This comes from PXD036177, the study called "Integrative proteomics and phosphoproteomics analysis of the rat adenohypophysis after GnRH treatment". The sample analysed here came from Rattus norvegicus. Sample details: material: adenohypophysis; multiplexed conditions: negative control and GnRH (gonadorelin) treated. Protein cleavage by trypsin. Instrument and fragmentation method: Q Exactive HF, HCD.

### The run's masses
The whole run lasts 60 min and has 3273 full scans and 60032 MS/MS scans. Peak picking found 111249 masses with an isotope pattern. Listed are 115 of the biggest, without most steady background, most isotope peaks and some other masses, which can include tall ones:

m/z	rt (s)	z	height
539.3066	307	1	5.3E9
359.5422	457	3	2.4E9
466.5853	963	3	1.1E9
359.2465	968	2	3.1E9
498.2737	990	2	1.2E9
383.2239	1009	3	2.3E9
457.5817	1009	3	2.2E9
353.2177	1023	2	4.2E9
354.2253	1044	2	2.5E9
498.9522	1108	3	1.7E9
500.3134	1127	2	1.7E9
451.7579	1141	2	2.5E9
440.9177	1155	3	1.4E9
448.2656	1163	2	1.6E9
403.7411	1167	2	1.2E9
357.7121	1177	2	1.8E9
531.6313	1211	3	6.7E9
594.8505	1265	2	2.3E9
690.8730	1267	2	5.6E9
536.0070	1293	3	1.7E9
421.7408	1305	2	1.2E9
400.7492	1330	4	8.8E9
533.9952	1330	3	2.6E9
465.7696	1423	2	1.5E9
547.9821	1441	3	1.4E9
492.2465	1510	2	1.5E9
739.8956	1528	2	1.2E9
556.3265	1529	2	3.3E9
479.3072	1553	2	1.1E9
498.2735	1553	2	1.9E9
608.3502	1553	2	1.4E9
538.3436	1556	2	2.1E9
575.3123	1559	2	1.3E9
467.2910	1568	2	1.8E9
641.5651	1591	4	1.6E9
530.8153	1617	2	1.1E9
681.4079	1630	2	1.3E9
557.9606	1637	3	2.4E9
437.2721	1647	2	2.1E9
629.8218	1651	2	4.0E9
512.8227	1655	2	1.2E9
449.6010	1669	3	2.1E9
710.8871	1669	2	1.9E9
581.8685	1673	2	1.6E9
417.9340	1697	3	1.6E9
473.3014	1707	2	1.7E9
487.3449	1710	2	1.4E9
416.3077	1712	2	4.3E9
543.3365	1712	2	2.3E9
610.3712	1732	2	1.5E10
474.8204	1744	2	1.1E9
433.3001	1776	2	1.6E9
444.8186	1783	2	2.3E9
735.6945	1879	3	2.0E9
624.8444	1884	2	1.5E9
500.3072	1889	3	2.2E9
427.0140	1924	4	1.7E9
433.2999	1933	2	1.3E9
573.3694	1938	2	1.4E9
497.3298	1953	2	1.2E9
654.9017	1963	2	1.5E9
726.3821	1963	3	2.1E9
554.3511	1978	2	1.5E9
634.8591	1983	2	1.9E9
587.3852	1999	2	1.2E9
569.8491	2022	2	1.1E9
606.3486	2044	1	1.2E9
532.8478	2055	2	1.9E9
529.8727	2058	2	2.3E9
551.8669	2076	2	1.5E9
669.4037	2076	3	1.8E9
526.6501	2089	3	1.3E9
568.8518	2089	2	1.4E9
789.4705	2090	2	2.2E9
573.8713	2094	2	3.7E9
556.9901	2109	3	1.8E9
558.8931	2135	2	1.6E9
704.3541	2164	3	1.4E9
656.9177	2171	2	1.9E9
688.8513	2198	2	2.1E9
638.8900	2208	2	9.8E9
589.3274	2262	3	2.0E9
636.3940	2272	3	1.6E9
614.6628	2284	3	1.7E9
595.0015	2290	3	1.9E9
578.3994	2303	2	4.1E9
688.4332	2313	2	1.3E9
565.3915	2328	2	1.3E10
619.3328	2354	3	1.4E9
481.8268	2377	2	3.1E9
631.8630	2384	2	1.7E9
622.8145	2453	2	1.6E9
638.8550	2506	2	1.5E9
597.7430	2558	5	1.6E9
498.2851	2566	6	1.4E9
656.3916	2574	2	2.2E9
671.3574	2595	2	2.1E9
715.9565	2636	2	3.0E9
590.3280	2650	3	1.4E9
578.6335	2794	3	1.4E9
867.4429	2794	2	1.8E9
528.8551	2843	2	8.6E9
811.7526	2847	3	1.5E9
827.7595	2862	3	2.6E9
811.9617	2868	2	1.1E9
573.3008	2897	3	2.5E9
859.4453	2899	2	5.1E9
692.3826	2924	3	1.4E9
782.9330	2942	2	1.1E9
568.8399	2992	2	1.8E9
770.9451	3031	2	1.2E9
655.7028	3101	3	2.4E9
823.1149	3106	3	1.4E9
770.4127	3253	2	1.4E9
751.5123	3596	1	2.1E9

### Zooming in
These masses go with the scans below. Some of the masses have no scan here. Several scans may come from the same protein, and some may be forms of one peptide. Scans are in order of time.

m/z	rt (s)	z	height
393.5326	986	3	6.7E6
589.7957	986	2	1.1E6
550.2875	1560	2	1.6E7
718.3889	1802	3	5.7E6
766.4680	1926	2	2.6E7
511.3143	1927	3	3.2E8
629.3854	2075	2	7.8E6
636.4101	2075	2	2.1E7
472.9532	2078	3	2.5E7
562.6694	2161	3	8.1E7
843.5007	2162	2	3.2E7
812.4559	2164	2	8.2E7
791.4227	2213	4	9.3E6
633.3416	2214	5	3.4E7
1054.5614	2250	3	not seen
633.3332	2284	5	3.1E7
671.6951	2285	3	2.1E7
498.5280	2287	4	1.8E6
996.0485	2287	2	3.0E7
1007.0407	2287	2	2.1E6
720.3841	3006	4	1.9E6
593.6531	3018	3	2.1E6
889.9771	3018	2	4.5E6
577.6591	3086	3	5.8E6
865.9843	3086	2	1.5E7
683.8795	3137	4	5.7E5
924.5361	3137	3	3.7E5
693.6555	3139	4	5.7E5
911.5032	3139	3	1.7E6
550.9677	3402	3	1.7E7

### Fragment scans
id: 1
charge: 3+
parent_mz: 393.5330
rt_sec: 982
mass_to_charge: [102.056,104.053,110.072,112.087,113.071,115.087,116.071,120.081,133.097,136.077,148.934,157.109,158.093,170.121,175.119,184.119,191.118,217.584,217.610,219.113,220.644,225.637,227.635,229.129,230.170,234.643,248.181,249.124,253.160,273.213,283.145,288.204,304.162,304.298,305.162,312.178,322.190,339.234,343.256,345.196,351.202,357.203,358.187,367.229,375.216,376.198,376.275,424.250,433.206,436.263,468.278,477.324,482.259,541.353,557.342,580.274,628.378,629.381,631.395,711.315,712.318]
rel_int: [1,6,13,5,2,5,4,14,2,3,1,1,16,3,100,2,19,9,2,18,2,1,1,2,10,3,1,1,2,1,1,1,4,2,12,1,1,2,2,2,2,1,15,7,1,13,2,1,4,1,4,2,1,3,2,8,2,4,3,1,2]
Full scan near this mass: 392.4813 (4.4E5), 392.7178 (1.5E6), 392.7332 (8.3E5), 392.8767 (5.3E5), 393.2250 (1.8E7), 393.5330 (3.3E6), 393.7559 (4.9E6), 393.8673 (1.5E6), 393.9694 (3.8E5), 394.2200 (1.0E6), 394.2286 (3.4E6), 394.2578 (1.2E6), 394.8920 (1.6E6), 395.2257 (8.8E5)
Peptide call: (tmt)-HTMFEER
Confidence: 99%
Protein: Zinc finger, matrin-type 1 (Zmat1, A0ABK0KYD7)
Identified fragments: {"immonium E": 102.056, "immonium M": 104.053, "immonium H": 110.072, "immonium R-NH3": 112.087, "immonium F": 120.081, "y1-H2O": 157.109, "y1-NH3": 158.093, "y1": 175.119, "b1 2+": 184.119, "b2-H2O 2+": 225.637, "cleaved tag": 230.170, "b2 2+": 234.643, "y2": 304.162, "a1": 339.234, "b1": 367.229, "y3": 433.206, "b2": 468.278, "y4": 580.274, "y5": 711.315}

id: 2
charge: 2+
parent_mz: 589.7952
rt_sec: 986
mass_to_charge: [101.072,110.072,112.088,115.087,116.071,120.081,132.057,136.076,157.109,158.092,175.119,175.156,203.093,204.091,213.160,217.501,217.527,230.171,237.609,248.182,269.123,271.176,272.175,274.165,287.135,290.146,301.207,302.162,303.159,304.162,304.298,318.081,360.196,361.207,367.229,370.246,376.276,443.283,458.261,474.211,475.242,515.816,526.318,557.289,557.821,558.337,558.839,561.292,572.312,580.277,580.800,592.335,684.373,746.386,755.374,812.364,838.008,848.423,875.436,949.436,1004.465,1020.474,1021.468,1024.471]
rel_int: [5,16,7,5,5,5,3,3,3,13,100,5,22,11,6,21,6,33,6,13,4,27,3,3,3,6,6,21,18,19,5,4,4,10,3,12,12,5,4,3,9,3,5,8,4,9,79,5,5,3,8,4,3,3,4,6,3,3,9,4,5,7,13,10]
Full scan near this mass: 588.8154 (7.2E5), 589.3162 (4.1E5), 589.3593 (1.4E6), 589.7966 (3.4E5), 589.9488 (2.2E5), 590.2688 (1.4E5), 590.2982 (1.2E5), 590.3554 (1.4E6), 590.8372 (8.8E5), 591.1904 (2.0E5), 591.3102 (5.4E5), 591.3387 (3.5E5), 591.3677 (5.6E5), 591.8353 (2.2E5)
Same neutral mass as scan 1, in a different charge state and at about the same time. Shared peaks include that scan's b1, y1, y2 and y4.
Peptide call: (tmt)-HTMFEER
Confidence: 95%
Protein: Zinc finger, matrin-type 1 (Zmat1, A0ABK0KYD7)
Identified fragments: {"immonium H": 110.072, "immonium R-NH3": 112.088, "immonium F": 120.081, "y1-H2O": 157.109, "y1-NH3": 158.092, "y1": 175.119, "cleaved tag": 230.171, "y2-NH3": 287.135, "y2": 304.162, "b1": 367.229, "y4": 580.277, "b4": 746.386, "y6": 812.364, "b5": 875.436, "b6": 1004.465}

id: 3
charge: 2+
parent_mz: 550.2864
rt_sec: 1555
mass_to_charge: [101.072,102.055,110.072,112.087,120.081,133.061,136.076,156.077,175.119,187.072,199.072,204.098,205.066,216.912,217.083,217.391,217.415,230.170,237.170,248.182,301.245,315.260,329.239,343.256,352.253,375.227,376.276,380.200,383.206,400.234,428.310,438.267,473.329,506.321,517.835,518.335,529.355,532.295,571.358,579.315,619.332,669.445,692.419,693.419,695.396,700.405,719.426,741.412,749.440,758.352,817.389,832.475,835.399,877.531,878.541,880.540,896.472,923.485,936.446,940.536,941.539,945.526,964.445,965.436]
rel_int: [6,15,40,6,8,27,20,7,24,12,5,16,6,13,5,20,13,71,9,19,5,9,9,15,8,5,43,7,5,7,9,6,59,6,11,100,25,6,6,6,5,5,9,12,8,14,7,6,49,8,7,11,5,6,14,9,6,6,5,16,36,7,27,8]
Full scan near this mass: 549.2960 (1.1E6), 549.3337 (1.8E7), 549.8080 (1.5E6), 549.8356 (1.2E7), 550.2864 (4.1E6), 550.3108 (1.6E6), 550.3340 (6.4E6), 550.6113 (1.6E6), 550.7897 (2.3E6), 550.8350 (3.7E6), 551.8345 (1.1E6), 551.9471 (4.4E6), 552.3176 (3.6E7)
Peptide call: (tmt)-VVTYGM(ox)AN
Confidence: 99%
Protein: Synaptic vesicle membrane protein VAT-1 homolog (Vat1, Q3MIE4)
Identified fragments: {"y1": 133.061, "immonium Y": 136.076, "y2-NH3": 187.072, "y2": 204.098, "cleaved tag": 230.170, "a1": 301.245, "b1": 329.239, "b2": 428.310, "b3": 529.355, "b4": 692.419, "b5": 749.440, "b6-CH4SO": 832.475, "b6": 896.472}

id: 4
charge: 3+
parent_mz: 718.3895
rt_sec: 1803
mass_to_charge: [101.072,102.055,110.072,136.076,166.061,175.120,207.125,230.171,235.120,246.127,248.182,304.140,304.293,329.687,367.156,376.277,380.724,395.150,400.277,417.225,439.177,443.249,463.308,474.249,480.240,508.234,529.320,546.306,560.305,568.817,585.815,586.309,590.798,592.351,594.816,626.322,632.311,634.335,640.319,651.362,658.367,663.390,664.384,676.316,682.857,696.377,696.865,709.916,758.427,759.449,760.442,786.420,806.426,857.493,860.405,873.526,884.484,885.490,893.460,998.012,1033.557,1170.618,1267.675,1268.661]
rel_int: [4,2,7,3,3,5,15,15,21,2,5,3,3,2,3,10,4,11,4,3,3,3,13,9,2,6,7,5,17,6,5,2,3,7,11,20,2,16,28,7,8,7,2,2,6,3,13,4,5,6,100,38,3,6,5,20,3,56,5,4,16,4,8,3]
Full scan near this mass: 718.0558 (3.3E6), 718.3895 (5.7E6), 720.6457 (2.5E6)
Peptide call: (tmt)-AVEEQVPHC(cam)LPAESK(tmt) via the M+1 peak
Confidence: 99%
Protein: Zinc finger, matrin-type 1 (Zmat1, A0ABK0KYD7)
Identified fragments: {"immonium Q": 101.072, "immonium E": 102.055, "immonium H": 110.072, "internal PH-CO": 207.125, "cleaved tag": 230.171, "internal PH": 235.120, "y1": 376.277, "y5 2+": 380.724, "internal PHC(cam)": 395.150, "b2": 400.277, "y2": 463.308, "internal PHC(cam)L": 508.234, "b3": 529.320, "b8 2+": 560.305, "y8 2+": 585.815, "y3": 592.351, "y9 2+": 634.335, "b9 2+": 640.319, "b4": 658.367, "y4": 663.390, "b10 2+": 696.865, "a5": 758.427, "y5": 760.442, "b5": 786.420, "a6": 857.493, "y6": 873.526, "b6": 885.490, "y7": 1033.557, "y8": 1170.618, "y9": 1267.675}

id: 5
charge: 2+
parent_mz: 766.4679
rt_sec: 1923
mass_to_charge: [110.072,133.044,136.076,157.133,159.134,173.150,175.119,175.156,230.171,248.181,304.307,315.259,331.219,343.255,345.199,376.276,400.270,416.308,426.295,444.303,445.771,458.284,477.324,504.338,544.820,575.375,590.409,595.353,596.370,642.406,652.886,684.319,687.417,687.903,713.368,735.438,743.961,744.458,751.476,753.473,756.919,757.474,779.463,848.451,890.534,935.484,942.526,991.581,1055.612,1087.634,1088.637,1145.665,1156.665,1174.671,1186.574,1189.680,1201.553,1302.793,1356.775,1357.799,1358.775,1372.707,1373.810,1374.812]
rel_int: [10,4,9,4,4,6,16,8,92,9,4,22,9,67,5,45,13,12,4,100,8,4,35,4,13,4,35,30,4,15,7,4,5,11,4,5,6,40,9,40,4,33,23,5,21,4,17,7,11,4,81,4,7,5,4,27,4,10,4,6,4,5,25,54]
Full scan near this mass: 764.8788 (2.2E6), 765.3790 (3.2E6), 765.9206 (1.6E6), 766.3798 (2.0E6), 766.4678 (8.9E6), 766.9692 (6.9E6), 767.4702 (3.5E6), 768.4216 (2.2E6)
Peptide call: (tmt)-LTPTHYLTK(tmt)
Confidence: 99%
Protein: Dolichyl-diphosphooligosaccharide--protein glycosyltransferase subunit 2 (Rpn2, P25235)
Identified fragments: {"immonium H": 110.072, "immonium Y": 136.076, "cleaved tag": 230.171, "a1": 315.259, "b1": 343.255, "y1": 376.276, "a2": 416.308, "b2-H2O": 426.295, "b2": 444.303, "y5 2+": 445.771, "y2": 477.324, "y7 2+": 544.820, "y3": 590.409, "b4": 642.406, "internal PTHYLT": 713.368, "y4": 753.473, "b5": 779.463, "y5": 890.534, "b6": 942.526, "y6": 991.581, "b7": 1055.612, "y7": 1088.637, "b8": 1156.665, "y8": 1189.680}

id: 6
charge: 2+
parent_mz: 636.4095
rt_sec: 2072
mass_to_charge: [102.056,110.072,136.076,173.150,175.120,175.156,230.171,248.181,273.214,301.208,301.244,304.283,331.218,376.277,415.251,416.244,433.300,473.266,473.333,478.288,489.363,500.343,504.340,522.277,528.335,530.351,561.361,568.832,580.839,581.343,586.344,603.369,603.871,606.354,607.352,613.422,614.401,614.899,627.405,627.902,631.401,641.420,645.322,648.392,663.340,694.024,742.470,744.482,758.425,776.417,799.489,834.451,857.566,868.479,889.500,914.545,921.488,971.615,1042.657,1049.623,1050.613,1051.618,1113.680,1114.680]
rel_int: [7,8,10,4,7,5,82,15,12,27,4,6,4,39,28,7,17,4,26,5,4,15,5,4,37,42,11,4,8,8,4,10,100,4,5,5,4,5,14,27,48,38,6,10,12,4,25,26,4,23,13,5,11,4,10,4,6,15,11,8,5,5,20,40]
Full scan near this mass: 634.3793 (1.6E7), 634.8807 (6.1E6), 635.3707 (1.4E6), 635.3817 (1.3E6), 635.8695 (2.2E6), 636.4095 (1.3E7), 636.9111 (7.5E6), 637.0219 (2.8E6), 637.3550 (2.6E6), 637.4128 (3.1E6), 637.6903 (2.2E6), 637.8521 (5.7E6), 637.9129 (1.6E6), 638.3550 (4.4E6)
Peptide call: (tmt)-ANLLTGPK(tmt)
Confidence: 99%
Protein: Synaptic vesicle membrane protein VAT-1 homolog (Vat1, Q3MIE4)
Identified fragments: {"cleaved tag": 230.171, "a1": 273.214, "b1": 301.208, "y1": 376.277, "b2": 415.251, "y2": 473.333, "a3": 500.343, "b3": 528.335, "y3": 530.351, "a4": 613.422, "precursor-H2O 2+": 627.405, "precursor-NH3 2+": 627.902, "y4": 631.401, "b4": 641.420, "b5": 742.470, "y5": 744.482, "b6": 799.489, "y6": 857.566, "y7": 971.615}

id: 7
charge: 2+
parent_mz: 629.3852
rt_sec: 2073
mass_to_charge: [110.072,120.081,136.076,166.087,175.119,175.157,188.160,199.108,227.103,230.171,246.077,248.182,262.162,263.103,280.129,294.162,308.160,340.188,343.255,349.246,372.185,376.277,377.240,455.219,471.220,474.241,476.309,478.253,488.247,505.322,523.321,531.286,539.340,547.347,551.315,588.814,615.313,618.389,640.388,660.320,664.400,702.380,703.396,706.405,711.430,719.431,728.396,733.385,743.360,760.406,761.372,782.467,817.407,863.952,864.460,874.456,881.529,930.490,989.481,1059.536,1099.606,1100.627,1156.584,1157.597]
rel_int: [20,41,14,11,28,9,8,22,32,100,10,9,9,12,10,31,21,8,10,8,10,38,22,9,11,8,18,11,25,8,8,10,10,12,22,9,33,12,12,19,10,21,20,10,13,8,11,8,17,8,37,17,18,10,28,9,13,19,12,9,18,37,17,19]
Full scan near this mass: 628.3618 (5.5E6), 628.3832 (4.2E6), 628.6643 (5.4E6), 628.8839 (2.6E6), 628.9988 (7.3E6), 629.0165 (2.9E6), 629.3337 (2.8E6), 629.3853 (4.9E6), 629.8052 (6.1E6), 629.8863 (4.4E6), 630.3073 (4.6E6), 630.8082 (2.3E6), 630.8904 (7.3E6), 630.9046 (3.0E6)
Peptide call: (tmt)-FVAATYK(tmt)
Confidence: 99%
Protein: Dolichyl-diphosphooligosaccharide--protein glycosyltransferase subunit 2 (Rpn2, P25235)
Identified fragments: {"immonium F": 120.081, "immonium Y": 136.076, "cleaved tag": 230.171, "a1": 349.246, "y1": 376.277, "b1": 377.240, "b2": 476.309, "y2": 539.340, "b3": 547.347, "b4": 618.389, "y3": 640.388, "y4": 711.430, "b5": 719.431, "y5": 782.467, "y6": 881.529}

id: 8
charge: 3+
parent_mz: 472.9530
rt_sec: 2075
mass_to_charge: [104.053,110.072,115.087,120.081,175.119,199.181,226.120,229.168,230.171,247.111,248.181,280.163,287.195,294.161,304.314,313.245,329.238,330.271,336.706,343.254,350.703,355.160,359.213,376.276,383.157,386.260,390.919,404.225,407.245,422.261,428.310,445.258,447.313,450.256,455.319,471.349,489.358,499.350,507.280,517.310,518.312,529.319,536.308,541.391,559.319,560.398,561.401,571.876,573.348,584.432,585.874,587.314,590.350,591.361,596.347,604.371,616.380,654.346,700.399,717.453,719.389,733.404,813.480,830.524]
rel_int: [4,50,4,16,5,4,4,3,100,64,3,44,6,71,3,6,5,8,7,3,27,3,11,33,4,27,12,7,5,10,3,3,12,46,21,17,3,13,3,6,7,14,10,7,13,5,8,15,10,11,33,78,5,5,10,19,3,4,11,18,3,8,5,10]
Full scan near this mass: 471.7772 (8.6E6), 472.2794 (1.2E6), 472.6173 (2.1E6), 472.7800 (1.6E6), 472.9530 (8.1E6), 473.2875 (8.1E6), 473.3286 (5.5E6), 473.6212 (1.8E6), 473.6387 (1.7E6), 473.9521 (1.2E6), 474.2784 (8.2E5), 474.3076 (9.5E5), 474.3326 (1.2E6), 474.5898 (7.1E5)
Peptide call: (tmt)-GYHLLK(tmt)PM
Confidence: 99%
Protein: Synaptic vesicle membrane protein VAT-1 homolog (Vat1, Q3MIE4)
Identified fragments: {"immonium M": 104.053, "immonium H": 110.072, "cleaved tag": 230.171, "y2": 247.111, "b1": 287.195, "b3 2+": 294.161, "b4 2+": 350.703, "b5 2+": 407.245, "a2": 422.261, "b2": 450.256, "internal K(tmt)P": 455.319, "internal LK(tmt)": 471.349, "a3": 559.319, "internal LLK(tmt)": 584.432, "b6 2+": 585.874, "b3": 587.314, "y3": 604.371, "b4": 700.399, "y4": 717.453, "b5": 813.480}

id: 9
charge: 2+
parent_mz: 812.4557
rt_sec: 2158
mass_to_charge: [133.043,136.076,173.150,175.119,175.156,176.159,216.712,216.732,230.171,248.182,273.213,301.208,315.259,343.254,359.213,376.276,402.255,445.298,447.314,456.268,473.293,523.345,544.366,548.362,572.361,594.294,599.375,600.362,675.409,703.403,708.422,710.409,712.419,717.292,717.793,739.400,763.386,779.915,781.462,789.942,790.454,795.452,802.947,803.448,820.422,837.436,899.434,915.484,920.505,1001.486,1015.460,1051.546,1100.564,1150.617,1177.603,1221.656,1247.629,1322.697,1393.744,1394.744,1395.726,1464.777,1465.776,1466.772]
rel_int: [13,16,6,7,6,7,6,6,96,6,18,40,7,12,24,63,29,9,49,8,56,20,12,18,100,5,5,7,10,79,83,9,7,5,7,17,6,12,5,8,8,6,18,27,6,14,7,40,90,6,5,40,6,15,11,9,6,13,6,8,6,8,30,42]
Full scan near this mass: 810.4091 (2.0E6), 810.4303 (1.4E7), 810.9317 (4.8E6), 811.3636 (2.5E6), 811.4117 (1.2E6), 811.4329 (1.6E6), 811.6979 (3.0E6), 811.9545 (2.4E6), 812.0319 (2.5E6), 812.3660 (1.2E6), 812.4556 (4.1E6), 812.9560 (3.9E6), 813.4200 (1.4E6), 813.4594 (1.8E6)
Peptide call: (tmt)-ATAVMPDGQFK(tmt) via the M+1 peak
Confidence: 90%
Protein: Peroxiredoxin-1 (Prdx1, Q63716)
Identified fragments: {"cleaved tag": 230.171, "a1": 273.213, "b1": 301.208, "y1": 376.276, "b2": 402.255, "a3": 445.298, "b3": 473.293, "y2": 523.345, "a4": 544.366, "b4": 572.361, "a5": 675.409, "b5": 703.403, "y4": 708.422, "precursor-H2O 2+": 802.947, "precursor-H2O 2+ 13C": 803.448, "b7": 915.484, "y6": 920.505, "y7": 1051.546, "b9": 1100.564, "y8": 1150.617, "y9": 1221.656, "b10": 1247.629, "y10": 1322.697}
Probably co-isolated: (tmt)-EPPWC(cam)DGSNC(cam)YEC(cam)TAK(tmt) (3+, m/z 811.36): y2 447.314, b2 456.268, y3 548.362, b4 739.400, y5 837.436, b5 899.434

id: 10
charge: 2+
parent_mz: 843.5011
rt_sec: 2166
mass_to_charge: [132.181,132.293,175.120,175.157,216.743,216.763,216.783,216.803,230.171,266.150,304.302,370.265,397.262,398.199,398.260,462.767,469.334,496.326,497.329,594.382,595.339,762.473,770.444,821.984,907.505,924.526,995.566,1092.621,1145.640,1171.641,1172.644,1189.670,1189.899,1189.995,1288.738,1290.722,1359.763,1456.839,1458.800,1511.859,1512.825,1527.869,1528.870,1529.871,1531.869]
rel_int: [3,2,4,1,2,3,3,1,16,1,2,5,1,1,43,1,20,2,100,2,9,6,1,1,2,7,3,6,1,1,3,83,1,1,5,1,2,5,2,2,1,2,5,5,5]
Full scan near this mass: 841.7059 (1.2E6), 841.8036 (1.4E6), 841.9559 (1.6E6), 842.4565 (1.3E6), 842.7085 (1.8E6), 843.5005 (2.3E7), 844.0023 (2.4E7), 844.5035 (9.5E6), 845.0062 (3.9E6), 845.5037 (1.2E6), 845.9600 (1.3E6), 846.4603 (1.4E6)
Peptide call: (tmt)-PAVPPAPGPGQVTLR
Confidence: 99%
Protein: Synaptic vesicle membrane protein VAT-1 homolog (Vat1, Q3MIE4)
Identified fragments: {"y1": 175.120, "cleaved tag": 230.171, "internal PPA": 266.150, "a2": 370.265, "b2": 398.260, "y9 2+": 462.767, "a3": 469.334, "b3": 497.329, "b4": 594.382, "y12 2+": 595.339, "b6": 762.473, "y9-NH3": 907.505, "y9": 924.526, "y10": 995.566, "y11": 1092.621, "y12-NH3": 1172.644, "y12": 1189.670, "y13": 1288.738, "y14": 1359.763}

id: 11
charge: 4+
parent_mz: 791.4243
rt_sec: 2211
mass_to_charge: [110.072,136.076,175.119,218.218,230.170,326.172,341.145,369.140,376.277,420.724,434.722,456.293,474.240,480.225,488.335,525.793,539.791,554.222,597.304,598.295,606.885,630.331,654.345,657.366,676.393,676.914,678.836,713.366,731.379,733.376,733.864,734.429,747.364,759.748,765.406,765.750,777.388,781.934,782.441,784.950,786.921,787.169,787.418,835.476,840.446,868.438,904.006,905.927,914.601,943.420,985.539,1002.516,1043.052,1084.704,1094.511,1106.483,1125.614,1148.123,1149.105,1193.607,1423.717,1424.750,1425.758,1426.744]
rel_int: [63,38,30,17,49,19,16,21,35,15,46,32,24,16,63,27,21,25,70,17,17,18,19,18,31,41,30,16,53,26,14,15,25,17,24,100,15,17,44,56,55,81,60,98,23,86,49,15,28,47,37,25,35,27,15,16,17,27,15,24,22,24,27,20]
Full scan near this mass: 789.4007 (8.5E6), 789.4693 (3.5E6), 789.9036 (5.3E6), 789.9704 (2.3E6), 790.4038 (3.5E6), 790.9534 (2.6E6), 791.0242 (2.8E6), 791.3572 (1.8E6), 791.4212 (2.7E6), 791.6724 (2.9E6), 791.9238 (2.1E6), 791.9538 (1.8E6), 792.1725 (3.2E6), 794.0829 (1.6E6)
Peptide call: (tmt)-EN(deam)GVTHPIDYHTTDYVDEIK(tmt)K(tmt)
Confidence: 98%
Protein: Synaptic vesicle membrane protein VAT-1 homolog (Vat1, Q3MIE4)
Identified fragments: {"immonium H": 110.072, "immonium Y": 136.076, "cleaved tag": 230.170, "internal PID": 326.172, "y1": 376.277, "b6 2+": 434.722, "b2": 474.240, "y4 2+": 488.335, "b8 2+": 539.791, "b9 2+": 597.304, "b4": 630.331, "y12 3+": 657.366, "y7 2+": 676.914, "b10 2+": 678.836, "b5-H2O": 713.366, "b5": 731.379, "y8 2+": 734.429, "b11 2+": 747.364, "y15 3+": 765.750, "y9 2+": 784.950, "precursor-H2O 4+": 786.921, "precursor-NH3 4+": 787.169, "precursor-NH3 4+ 13C": 787.418, "y10 2+": 835.476, "a6": 840.446, "b6": 868.438, "y11 2+": 904.006, "b14 2+": 905.927, "y12 2+": 985.539, "y13 2+": 1043.052, "b17 2+": 1094.511, "y15 2+": 1148.123, "b9": 1193.607}

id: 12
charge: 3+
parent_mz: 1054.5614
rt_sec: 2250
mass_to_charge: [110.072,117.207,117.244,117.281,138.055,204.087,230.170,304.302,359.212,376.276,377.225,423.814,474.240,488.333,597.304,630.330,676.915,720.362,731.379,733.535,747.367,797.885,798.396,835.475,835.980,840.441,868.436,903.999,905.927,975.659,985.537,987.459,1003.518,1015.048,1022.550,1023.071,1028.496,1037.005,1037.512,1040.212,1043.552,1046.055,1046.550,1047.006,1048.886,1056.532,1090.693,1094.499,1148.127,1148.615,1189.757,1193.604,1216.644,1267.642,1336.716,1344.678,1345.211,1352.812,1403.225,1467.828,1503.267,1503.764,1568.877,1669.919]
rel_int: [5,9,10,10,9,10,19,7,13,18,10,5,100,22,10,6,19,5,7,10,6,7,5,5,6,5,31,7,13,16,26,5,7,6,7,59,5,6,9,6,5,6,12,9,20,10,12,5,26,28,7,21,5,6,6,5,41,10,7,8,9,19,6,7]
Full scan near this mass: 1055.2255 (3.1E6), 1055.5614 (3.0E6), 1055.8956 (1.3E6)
Relative to scan 11, this peptide measures about 1.01 Da lighter. Recurring here: that scan's y1, y4 2+, y7 2+, y10 2+, y11 2+, y12 2+ and y15 2+.
Peptide call: (tmt)-ENGVTHPIDYHTTDYVDEIK(tmt)K(tmt)
Confidence: 99%
Protein: Synaptic vesicle membrane protein VAT-1 homolog (Vat1, Q3MIE4)
Identified fragments: {"immonium H": 110.072, "cleaved tag": 230.170, "b1": 359.212, "y1": 376.276, "y3 2+": 423.814, "b7-NH3 2+": 474.240, "y4 2+": 488.333, "y7 2+": 676.915, "y2": 733.535, "y10 2+": 835.475, "y10 2+ 13C": 835.980, "y11 2+": 903.999, "y4": 975.659, "y12 2+": 985.537, "precursor-NH3 3+": 1048.886, "y5": 1090.693, "y15 2+": 1148.127, "y6": 1189.757, "y16 2+": 1216.644, "y19-NH3 2+": 1336.716, "y19 2+": 1345.211, "y7": 1352.812, "y8": 1467.828, "y9": 1568.877, "y10": 1669.919}

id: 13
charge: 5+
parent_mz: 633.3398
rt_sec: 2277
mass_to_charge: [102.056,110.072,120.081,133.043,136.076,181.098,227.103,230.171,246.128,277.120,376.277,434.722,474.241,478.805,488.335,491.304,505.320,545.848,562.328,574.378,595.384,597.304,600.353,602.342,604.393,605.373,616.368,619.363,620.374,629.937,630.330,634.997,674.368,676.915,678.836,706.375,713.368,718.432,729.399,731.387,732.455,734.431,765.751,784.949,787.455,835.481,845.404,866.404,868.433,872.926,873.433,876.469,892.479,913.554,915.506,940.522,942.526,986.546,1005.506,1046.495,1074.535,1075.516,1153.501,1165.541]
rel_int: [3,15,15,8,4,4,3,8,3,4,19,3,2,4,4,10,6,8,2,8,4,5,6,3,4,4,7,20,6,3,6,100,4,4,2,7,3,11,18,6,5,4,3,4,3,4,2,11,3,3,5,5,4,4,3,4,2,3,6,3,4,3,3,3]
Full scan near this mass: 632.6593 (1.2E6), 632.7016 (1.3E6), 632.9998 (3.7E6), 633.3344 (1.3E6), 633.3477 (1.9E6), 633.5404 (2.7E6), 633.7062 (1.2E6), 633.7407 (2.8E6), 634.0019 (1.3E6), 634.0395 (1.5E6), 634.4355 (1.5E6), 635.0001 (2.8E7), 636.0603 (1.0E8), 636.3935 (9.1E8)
The same neutral mass as scan 11, at another charge. Recurring here: that scan's b10 2+, y1, y4 2+, y7 2+, y8 2+, y9 2+, y10 2+ and y15 3+.
Peptide call: (tmt)-EN(deam)GVTHPIDYHTTDYVDEIK(tmt)K(tmt)
Confidence: 95%
Protein: Synaptic vesicle membrane protein VAT-1 homolog (Vat1, Q3MIE4)
Identified fragments: {"immonium E": 102.056, "immonium H": 110.072, "immonium Y": 136.076, "cleaved tag": 230.171, "y1": 376.277, "b6 2+": 434.722, "b2": 474.241, "y4 2+": 488.335, "y5 2+": 545.848, "y6 2+": 595.384, "b9 2+": 597.304, "precursor-NH3 5+": 629.937, "b4": 630.330, "y7 2+": 676.915, "b10 2+": 678.836, "b5-H2O": 713.368, "y8 2+": 734.431, "y15 3+": 765.751, "y9 2+": 784.949, "y10 2+": 835.481, "b6": 868.433}

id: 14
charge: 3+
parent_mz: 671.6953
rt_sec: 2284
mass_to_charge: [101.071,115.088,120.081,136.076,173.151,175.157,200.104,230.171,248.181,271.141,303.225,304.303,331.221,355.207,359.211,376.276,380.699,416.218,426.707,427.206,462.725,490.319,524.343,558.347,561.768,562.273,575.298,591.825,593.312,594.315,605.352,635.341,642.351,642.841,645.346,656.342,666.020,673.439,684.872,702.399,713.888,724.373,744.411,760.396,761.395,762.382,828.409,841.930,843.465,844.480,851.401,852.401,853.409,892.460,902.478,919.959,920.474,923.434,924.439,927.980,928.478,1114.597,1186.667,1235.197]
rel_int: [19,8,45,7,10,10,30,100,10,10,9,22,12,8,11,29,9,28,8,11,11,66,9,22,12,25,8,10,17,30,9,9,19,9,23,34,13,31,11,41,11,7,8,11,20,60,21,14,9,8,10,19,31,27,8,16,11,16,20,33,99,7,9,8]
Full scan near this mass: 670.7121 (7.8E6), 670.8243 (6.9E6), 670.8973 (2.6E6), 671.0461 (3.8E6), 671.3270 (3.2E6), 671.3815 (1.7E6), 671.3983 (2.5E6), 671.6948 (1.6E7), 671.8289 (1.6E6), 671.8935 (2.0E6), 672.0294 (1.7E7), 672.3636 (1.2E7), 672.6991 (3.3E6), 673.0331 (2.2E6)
Peptide call: (tmt)-TGQEVVFVAEPDNK(tmt) with a sodium ion in place of a proton (+21.982 Da); the site is not settled
Confidence: 90%
Protein: Dolichyl-diphosphooligosaccharide--protein glycosyltransferase subunit 2 (Rpn2, P25235)
Identified fragments: {"immonium Q": 101.071, "immonium F": 120.081, "cleaved tag": 230.171, "a1": 303.225, "b1": 331.221, "y1": 376.276, "y6 2+": 462.725, "y2": 490.319, "y3": 605.352, "y9 2+": 635.341, "b4": 645.346, "precursor-NH3 3+": 666.020, "y10 2+": 684.872, "y4": 702.399, "b5": 744.411, "y13 2+": 841.930, "b6": 843.465, "y5": 853.409}

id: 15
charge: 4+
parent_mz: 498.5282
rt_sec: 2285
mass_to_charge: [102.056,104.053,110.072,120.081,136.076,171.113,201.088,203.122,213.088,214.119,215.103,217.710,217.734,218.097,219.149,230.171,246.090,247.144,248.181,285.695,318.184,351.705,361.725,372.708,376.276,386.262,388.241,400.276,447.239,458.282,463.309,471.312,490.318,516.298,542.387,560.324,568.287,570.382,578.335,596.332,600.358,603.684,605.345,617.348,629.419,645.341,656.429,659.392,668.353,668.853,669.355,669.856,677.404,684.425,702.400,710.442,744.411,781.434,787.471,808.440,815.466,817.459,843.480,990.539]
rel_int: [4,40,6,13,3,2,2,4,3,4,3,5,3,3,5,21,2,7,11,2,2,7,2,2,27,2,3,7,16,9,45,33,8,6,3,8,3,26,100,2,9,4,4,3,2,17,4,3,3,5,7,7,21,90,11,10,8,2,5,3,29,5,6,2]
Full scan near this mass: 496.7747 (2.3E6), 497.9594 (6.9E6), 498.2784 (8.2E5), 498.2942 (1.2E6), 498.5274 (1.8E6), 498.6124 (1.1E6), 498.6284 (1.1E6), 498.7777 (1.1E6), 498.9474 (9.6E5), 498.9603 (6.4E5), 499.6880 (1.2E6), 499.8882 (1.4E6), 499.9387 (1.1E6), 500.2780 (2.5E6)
Compared with scan 14, the neutral mass is about 21.98 Da lighter. Recurring here: that scan's b4, b5, b6, y1, y2, y3 and y4.
Peptide call: (tmt)-TGQEVVFVAEPDNK(tmt)
Confidence: 99%
Protein: Dolichyl-diphosphooligosaccharide--protein glycosyltransferase subunit 2 (Rpn2, P25235)
Identified fragments: {"immonium E": 102.056, "immonium F": 120.081, "cleaved tag": 230.171, "y4 2+": 351.705, "y1": 376.276, "b2": 388.241, "y2": 490.318, "b3": 516.298, "y3": 605.345, "a4": 617.348, "b4": 645.341, "y4": 702.400, "b5": 744.411, "b6": 843.480, "b7": 990.539}

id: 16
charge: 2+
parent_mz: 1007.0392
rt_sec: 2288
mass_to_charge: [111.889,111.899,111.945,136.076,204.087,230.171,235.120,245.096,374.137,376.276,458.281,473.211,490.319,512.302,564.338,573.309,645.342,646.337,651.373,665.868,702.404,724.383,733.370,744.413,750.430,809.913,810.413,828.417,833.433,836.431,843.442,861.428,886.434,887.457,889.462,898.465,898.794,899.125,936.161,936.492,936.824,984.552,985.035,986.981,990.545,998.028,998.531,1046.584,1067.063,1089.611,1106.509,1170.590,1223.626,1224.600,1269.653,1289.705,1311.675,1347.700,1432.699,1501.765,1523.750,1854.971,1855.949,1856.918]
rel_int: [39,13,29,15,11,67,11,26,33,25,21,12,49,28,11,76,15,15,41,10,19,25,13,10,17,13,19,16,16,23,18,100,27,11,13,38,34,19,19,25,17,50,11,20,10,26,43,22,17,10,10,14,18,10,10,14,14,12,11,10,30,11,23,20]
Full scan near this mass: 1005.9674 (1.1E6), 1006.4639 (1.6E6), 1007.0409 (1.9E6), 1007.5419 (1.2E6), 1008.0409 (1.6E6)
Same neutral mass as scan 14, in a different charge state and at about the same time. A modification may sit on another residue here, which would move the fragments between the two sites. Shared peaks include scan 14's b4, b5, y1 and y2.
Peptide call: (tmt)-TGQEVVFVAEPDNK(tmt) and a sodium ion in place of a proton (+21.982 Da), position not fixed by the fragments
Confidence: 90%
Protein: Dolichyl-diphosphooligosaccharide--protein glycosyltransferase subunit 2 (Rpn2, P25235)
Identified fragments: {"cleaved tag": 230.171, "y1": 376.276, "y2": 490.319, "b4": 645.342, "y4": 724.383, "b5": 744.413, "y13-NH3 2+": 833.433, "b7": 990.545, "precursor-H2O 2+": 998.028, "precursor-NH3 2+": 998.531, "b8": 1089.611, "y8": 1170.590, "y9": 1269.653, "b10": 1289.705, "b12": 1523.750}

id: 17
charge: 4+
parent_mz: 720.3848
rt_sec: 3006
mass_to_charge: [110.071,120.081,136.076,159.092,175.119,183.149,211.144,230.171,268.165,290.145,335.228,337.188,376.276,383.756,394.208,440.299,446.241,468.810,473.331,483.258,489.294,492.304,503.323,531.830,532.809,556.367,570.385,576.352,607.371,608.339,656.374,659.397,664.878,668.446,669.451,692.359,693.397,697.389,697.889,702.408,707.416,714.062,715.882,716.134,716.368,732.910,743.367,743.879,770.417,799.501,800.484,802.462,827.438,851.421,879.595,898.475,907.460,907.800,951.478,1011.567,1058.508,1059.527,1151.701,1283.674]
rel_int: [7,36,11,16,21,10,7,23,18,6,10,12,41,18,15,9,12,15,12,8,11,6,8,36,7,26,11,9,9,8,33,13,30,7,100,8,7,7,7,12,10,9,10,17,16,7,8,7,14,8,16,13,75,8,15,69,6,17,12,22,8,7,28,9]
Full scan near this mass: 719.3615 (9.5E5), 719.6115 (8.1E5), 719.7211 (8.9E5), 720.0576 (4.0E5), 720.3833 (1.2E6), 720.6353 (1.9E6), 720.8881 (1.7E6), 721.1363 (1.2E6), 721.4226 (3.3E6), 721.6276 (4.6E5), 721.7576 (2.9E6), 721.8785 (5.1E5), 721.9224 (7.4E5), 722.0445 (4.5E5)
Peptide call: unassigned

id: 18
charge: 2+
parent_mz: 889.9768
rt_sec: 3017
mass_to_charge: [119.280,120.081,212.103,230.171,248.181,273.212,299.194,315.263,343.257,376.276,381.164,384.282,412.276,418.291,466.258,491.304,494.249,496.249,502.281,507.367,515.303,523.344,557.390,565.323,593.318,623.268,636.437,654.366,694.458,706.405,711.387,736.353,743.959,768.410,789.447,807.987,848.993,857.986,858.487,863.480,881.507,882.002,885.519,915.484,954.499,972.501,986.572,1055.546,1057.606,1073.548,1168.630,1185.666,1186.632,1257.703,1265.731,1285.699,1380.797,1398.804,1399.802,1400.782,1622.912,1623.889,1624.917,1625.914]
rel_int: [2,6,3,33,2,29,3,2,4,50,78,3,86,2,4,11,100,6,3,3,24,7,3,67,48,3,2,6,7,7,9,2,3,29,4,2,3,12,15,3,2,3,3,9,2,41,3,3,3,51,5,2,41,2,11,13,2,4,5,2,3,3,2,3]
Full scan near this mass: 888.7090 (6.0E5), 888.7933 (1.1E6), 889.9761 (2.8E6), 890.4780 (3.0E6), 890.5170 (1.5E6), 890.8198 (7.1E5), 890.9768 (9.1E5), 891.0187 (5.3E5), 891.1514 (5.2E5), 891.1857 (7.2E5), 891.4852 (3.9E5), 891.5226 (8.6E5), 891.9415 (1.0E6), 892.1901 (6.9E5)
Peptide call: (tmt)-C(triox)LVLTGFGGYDK(tmt)
Confidence: 90%
Protein: Synaptic vesicle membrane protein VAT-1 homolog (Vat1, Q3MIE4)
Identified fragments: {"immonium F": 120.081, "cleaved tag": 230.171, "y1": 376.276, "b1": 381.164, "a2": 466.258, "y2": 491.304, "b2": 494.249, "a3": 565.323, "b3": 593.318, "y3": 654.366, "b4": 706.405, "y4": 711.387, "y5": 768.410, "y6": 915.484, "y7": 972.501, "y8-H2O": 1055.546, "y8": 1073.548, "y9-H2O": 1168.630, "y9": 1186.632, "y10": 1285.699}

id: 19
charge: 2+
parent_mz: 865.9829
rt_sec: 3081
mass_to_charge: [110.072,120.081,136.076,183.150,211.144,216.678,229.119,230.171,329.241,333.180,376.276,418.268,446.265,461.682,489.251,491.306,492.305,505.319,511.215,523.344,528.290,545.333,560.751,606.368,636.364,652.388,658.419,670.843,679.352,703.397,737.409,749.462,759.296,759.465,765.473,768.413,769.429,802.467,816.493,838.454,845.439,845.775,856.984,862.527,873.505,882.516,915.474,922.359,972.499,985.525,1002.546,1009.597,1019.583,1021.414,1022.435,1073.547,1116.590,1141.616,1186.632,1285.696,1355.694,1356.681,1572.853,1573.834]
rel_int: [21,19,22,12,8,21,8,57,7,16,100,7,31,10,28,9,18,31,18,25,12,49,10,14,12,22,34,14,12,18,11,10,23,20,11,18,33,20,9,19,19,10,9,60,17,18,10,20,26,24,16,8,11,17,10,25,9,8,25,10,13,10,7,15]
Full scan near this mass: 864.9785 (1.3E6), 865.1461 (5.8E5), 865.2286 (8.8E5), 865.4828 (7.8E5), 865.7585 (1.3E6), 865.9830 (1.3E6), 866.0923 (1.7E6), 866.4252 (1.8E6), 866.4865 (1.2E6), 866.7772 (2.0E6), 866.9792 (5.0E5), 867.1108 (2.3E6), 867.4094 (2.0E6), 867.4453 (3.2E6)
Compared with scan 18, the neutral mass is about 47.99 Da lighter. Shared peaks include scan 18's y1, y2, y5, y6, y7, y8, y9 and y10. Moved by the same mass: scan 18's b1 to 333.180, b2 to 446.265, b3 to 545.333, b4 to 658.419.
Peptide call: (tmt)-CLVLTGFGGYDK(tmt)
Confidence: 99%
Protein: Synaptic vesicle membrane protein VAT-1 homolog (Vat1, Q3MIE4)
Identified fragments: {"immonium F": 120.081, "immonium Y": 136.076, "cleaved tag": 230.171, "b1": 333.180, "y1": 376.276, "a2": 418.268, "b2": 446.265, "y2": 491.306, "b3": 545.333, "y3-H2O": 636.364, "b4": 658.419, "b5": 759.465, "y5": 768.413, "b6": 816.493, "precursor-H2O 2+": 856.984, "y6": 915.474, "y7": 972.499, "y8": 1073.547, "y9": 1186.632, "y10": 1285.696, "b11": 1355.694}

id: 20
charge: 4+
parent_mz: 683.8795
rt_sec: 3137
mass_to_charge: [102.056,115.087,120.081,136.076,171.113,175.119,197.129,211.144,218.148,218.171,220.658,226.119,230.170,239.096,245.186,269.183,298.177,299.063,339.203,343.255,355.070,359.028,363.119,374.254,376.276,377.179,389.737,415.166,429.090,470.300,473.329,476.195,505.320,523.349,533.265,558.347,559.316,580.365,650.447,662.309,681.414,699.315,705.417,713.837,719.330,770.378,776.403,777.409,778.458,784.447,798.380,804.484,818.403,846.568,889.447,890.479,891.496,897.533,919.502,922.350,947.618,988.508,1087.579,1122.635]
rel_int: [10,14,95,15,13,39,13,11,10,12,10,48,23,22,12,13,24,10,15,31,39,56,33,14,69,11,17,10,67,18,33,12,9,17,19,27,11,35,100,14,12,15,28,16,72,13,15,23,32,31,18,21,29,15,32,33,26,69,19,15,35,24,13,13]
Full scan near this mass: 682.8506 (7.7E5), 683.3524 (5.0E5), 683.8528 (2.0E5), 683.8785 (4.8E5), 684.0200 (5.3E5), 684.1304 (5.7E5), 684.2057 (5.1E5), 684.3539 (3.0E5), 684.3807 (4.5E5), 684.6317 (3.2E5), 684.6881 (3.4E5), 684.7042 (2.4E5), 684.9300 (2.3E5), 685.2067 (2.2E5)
Peptide call: (tmt)-LPPLPVTPGMEGAGVVVAVGEGVSDR
Confidence: 99%
Protein: Synaptic vesicle membrane protein VAT-1 homolog (Vat1, Q3MIE4)
Identified fragments: {"immonium E": 102.056, "y1": 175.119, "cleaved tag": 230.170, "internal PVT": 298.177, "b1": 343.255, "y3": 377.179, "internal PGME": 415.166, "y5": 533.265, "b4": 650.447, "y6": 662.309, "y7": 719.330, "y8": 818.403, "b6": 846.568, "y9": 889.447, "b7": 947.618, "y10": 988.508, "y11": 1087.579}

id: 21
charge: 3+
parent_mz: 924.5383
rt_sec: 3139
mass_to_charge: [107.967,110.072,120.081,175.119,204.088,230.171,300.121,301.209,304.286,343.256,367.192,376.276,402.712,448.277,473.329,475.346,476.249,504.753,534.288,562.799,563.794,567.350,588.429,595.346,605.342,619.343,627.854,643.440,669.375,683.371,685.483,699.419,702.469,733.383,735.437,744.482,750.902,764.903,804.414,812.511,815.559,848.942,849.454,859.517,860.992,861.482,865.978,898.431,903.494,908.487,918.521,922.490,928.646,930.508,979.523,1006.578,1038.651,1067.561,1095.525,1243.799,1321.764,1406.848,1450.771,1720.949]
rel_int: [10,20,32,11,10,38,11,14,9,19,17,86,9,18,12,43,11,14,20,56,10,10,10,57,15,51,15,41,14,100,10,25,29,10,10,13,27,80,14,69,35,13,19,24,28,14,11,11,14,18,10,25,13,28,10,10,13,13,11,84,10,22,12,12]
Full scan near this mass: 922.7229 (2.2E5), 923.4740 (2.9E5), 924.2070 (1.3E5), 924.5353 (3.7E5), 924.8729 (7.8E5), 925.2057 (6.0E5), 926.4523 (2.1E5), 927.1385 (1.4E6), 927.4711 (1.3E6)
Peptide call: (tmt)-ITAASQEHGLQYPAFILNLVK(tmt)
Confidence: 99%
Protein: Large ribosomal subunit protein bL20m (Mrpl20, A6IUS6)
Identified fragments: {"immonium H": 110.072, "immonium F": 120.081, "cleaved tag": 230.171, "b1": 343.256, "y1": 376.276, "y2": 475.346, "b8 2+": 534.288, "b9 2+": 562.799, "y3": 588.429, "b10 2+": 619.343, "b11 2+": 683.371, "y4": 702.469, "b12 2+": 764.903, "b13-H2O 2+": 804.414, "y5": 815.559, "b14 2+": 848.942, "precursor-H2O 3+": 918.521, "b15 2+": 922.490, "y6": 928.646, "b7": 930.508, "b8": 1067.561, "y9": 1243.799, "y10": 1406.848}

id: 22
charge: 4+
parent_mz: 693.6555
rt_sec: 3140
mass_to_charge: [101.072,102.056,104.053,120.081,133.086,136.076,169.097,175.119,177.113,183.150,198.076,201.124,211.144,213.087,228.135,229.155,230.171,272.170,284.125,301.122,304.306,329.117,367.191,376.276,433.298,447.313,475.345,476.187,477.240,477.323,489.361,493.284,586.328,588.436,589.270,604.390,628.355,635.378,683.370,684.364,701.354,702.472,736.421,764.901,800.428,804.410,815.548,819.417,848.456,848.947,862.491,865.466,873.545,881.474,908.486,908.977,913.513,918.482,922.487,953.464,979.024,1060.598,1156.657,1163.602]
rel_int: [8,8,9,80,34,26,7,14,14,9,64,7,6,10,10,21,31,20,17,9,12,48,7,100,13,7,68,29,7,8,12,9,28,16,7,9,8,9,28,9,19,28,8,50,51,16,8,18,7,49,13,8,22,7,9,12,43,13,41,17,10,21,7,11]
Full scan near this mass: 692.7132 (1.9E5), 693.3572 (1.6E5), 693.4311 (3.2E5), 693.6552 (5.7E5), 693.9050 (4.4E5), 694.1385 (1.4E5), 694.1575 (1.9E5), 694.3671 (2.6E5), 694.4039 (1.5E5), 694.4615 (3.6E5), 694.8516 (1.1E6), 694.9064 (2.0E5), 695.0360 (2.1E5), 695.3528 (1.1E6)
The same neutral mass as scan 21, in a different charge state and at about the same time. Recurring here: scan 21's b11 2+, b12 2+, b14 2+, b15 2+, y1, y2, y4 and y5.
Peptide call: (tmt)-ITAASQEHGLQYPAFILNLVK(tmt)
Confidence: 90%
Protein: Large ribosomal subunit protein bL20m (Mrpl20, A6IUS6)
Identified fragments: {"immonium Q": 101.072, "immonium E": 102.056, "immonium F": 120.081, "immonium Y": 136.076, "cleaved tag": 230.171, "y1": 376.276, "y2": 475.345, "b11 2+": 683.370, "y4": 702.472, "b12 2+": 764.901, "y5": 815.548, "b14 2+": 848.947, "b15 2+": 922.487, "b16 2+": 979.024}

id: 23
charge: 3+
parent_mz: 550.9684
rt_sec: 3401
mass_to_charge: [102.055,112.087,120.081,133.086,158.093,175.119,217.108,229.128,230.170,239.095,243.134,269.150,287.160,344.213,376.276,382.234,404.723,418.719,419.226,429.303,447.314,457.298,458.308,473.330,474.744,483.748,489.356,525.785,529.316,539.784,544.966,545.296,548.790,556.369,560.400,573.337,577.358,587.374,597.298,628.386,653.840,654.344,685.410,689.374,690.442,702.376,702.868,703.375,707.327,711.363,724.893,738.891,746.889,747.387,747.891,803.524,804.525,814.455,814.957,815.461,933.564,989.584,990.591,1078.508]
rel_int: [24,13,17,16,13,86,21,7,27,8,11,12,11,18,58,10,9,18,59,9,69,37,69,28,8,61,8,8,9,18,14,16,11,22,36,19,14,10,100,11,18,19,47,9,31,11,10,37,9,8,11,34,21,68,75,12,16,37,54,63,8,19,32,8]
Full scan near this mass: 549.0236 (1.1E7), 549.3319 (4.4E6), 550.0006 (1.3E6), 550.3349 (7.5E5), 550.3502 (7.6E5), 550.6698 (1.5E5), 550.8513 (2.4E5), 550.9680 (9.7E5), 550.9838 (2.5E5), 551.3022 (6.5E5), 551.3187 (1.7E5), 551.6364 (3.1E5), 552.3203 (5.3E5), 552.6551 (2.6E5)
Peptide call: (tmt)-NIVEEIEDLVAR with a sodium ion in place of a proton (+21.982 Da); the site is not settled
Confidence: 90%
Protein: Dolichyl-diphosphooligosaccharide--protein glycosyltransferase subunit 2 (Rpn2, P25235)
Identified fragments: {"immonium E": 102.055, "immonium R-NH3": 112.087, "y1-NH3": 158.093, "y1": 175.119, "y2-NH3": 229.128, "cleaved tag": 230.170, "b1": 344.213, "a2": 429.303, "b2": 457.298, "y4": 458.308, "y8-H2O 2+": 474.744, "y8 2+": 483.748, "precursor-H2O 3+": 544.966, "precursor-NH3 3+": 545.296, "b3": 556.369, "y5": 573.337, "y11 2+": 654.344, "b4": 685.410, "y6": 702.376, "y7": 815.461, "y9-NH3": 1078.508}

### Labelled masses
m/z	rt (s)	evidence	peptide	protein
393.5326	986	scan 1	(tmt)-HTMFEER	Zmat1
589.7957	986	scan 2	(tmt)-HTMFEER	Zmat1
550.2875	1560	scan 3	(tmt)-VVTYGM(ox)AN	Vat1
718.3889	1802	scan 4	(tmt)-AVEEQVPHC(cam)LPAESK(tmt) via the M+1 peak	Zmat1
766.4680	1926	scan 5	(tmt)-LTPTHYLTK(tmt)	Rpn2
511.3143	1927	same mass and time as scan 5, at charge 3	(tmt)-LTPTHYLTK(tmt)	Rpn2
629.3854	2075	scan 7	(tmt)-FVAATYK(tmt)	Rpn2
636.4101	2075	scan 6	(tmt)-ANLLTGPK(tmt)	Vat1
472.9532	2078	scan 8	(tmt)-GYHLLK(tmt)PM	Vat1
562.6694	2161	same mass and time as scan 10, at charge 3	(tmt)-PAVPPAPGPGQVTLR	Vat1
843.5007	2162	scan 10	(tmt)-PAVPPAPGPGQVTLR	Vat1
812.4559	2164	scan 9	(tmt)-ATAVMPDGQFK(tmt) via the M+1 peak	Prdx1
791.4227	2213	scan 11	(tmt)-EN(deam)GVTHPIDYHTTDYVDEIK(tmt)K(tmt)	Vat1
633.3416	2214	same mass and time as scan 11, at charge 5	(tmt)-EN(deam)GVTHPIDYHTTDYVDEIK(tmt)K(tmt)	Vat1
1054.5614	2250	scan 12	(tmt)-ENGVTHPIDYHTTDYVDEIK(tmt)K(tmt)	Vat1
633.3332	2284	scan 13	(tmt)-EN(deam)GVTHPIDYHTTDYVDEIK(tmt)K(tmt)	Vat1
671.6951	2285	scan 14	(tmt)-TGQEVVFVAEPDNK(tmt) plus a sodium ion in place of a proton (+21.982 Da), site not determined	Rpn2
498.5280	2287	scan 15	(tmt)-TGQEVVFVAEPDNK(tmt)	Rpn2
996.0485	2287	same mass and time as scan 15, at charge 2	(tmt)-TGQEVVFVAEPDNK(tmt)	Rpn2
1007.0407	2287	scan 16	(tmt)-TGQEVVFVAEPDNK(tmt) with a sodium ion in place of a proton (+21.982 Da); the site is not settled	Rpn2
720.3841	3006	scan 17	unknown	-
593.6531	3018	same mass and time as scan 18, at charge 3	(tmt)-C(triox)LVLTGFGGYDK(tmt)	Vat1
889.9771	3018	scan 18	(tmt)-C(triox)LVLTGFGGYDK(tmt)	Vat1
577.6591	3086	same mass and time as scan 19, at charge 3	(tmt)-CLVLTGFGGYDK(tmt)	Vat1
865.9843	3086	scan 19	(tmt)-CLVLTGFGGYDK(tmt)	Vat1
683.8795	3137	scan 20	(tmt)-LPPLPVTPGMEGAGVVVAVGEGVSDR	Vat1
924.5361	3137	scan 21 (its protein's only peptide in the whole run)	(tmt)-ITAASQEHGLQYPAFILNLVK(tmt)	Mrpl20 (rests on one peptide)
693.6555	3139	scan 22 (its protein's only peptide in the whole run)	(tmt)-ITAASQEHGLQYPAFILNLVK(tmt)	Mrpl20 (rests on one peptide)
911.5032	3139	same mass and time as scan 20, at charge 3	(tmt)-LPPLPVTPGMEGAGVVVAVGEGVSDR	Vat1
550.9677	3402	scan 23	(tmt)-NIVEEIEDLVAR plus a sodium ion in place of a proton (+21.982 Da), site not determined	Rpn2

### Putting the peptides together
- Scans 1, 2 and 4: 2 peptides of Zinc finger, matrin-type 1 (Zmat1, A0ABK0KYD7). These scans cover residues 358-372 and 510-516 of its 711 residues.
- Scans 3, 6, 8, 10, 11, 12, 13, 18, 19 and 20: 7 peptides of Synaptic vesicle membrane protein VAT-1 homolog (Vat1, Q3MIE4). These scans cover residues 61-72, 79-93, 114-139, 242-262, 283-290 and 293-306 of its 404 residues.
- Scans 5, 7, 14, 15, 16 and 23: 4 peptides of Dolichyl-diphosphooligosaccharide--protein glycosyltransferase subunit 2 (Rpn2, P25235). These scans cover residues 23-31, 179-190, 211-217 and 443-456 of its 631 residues.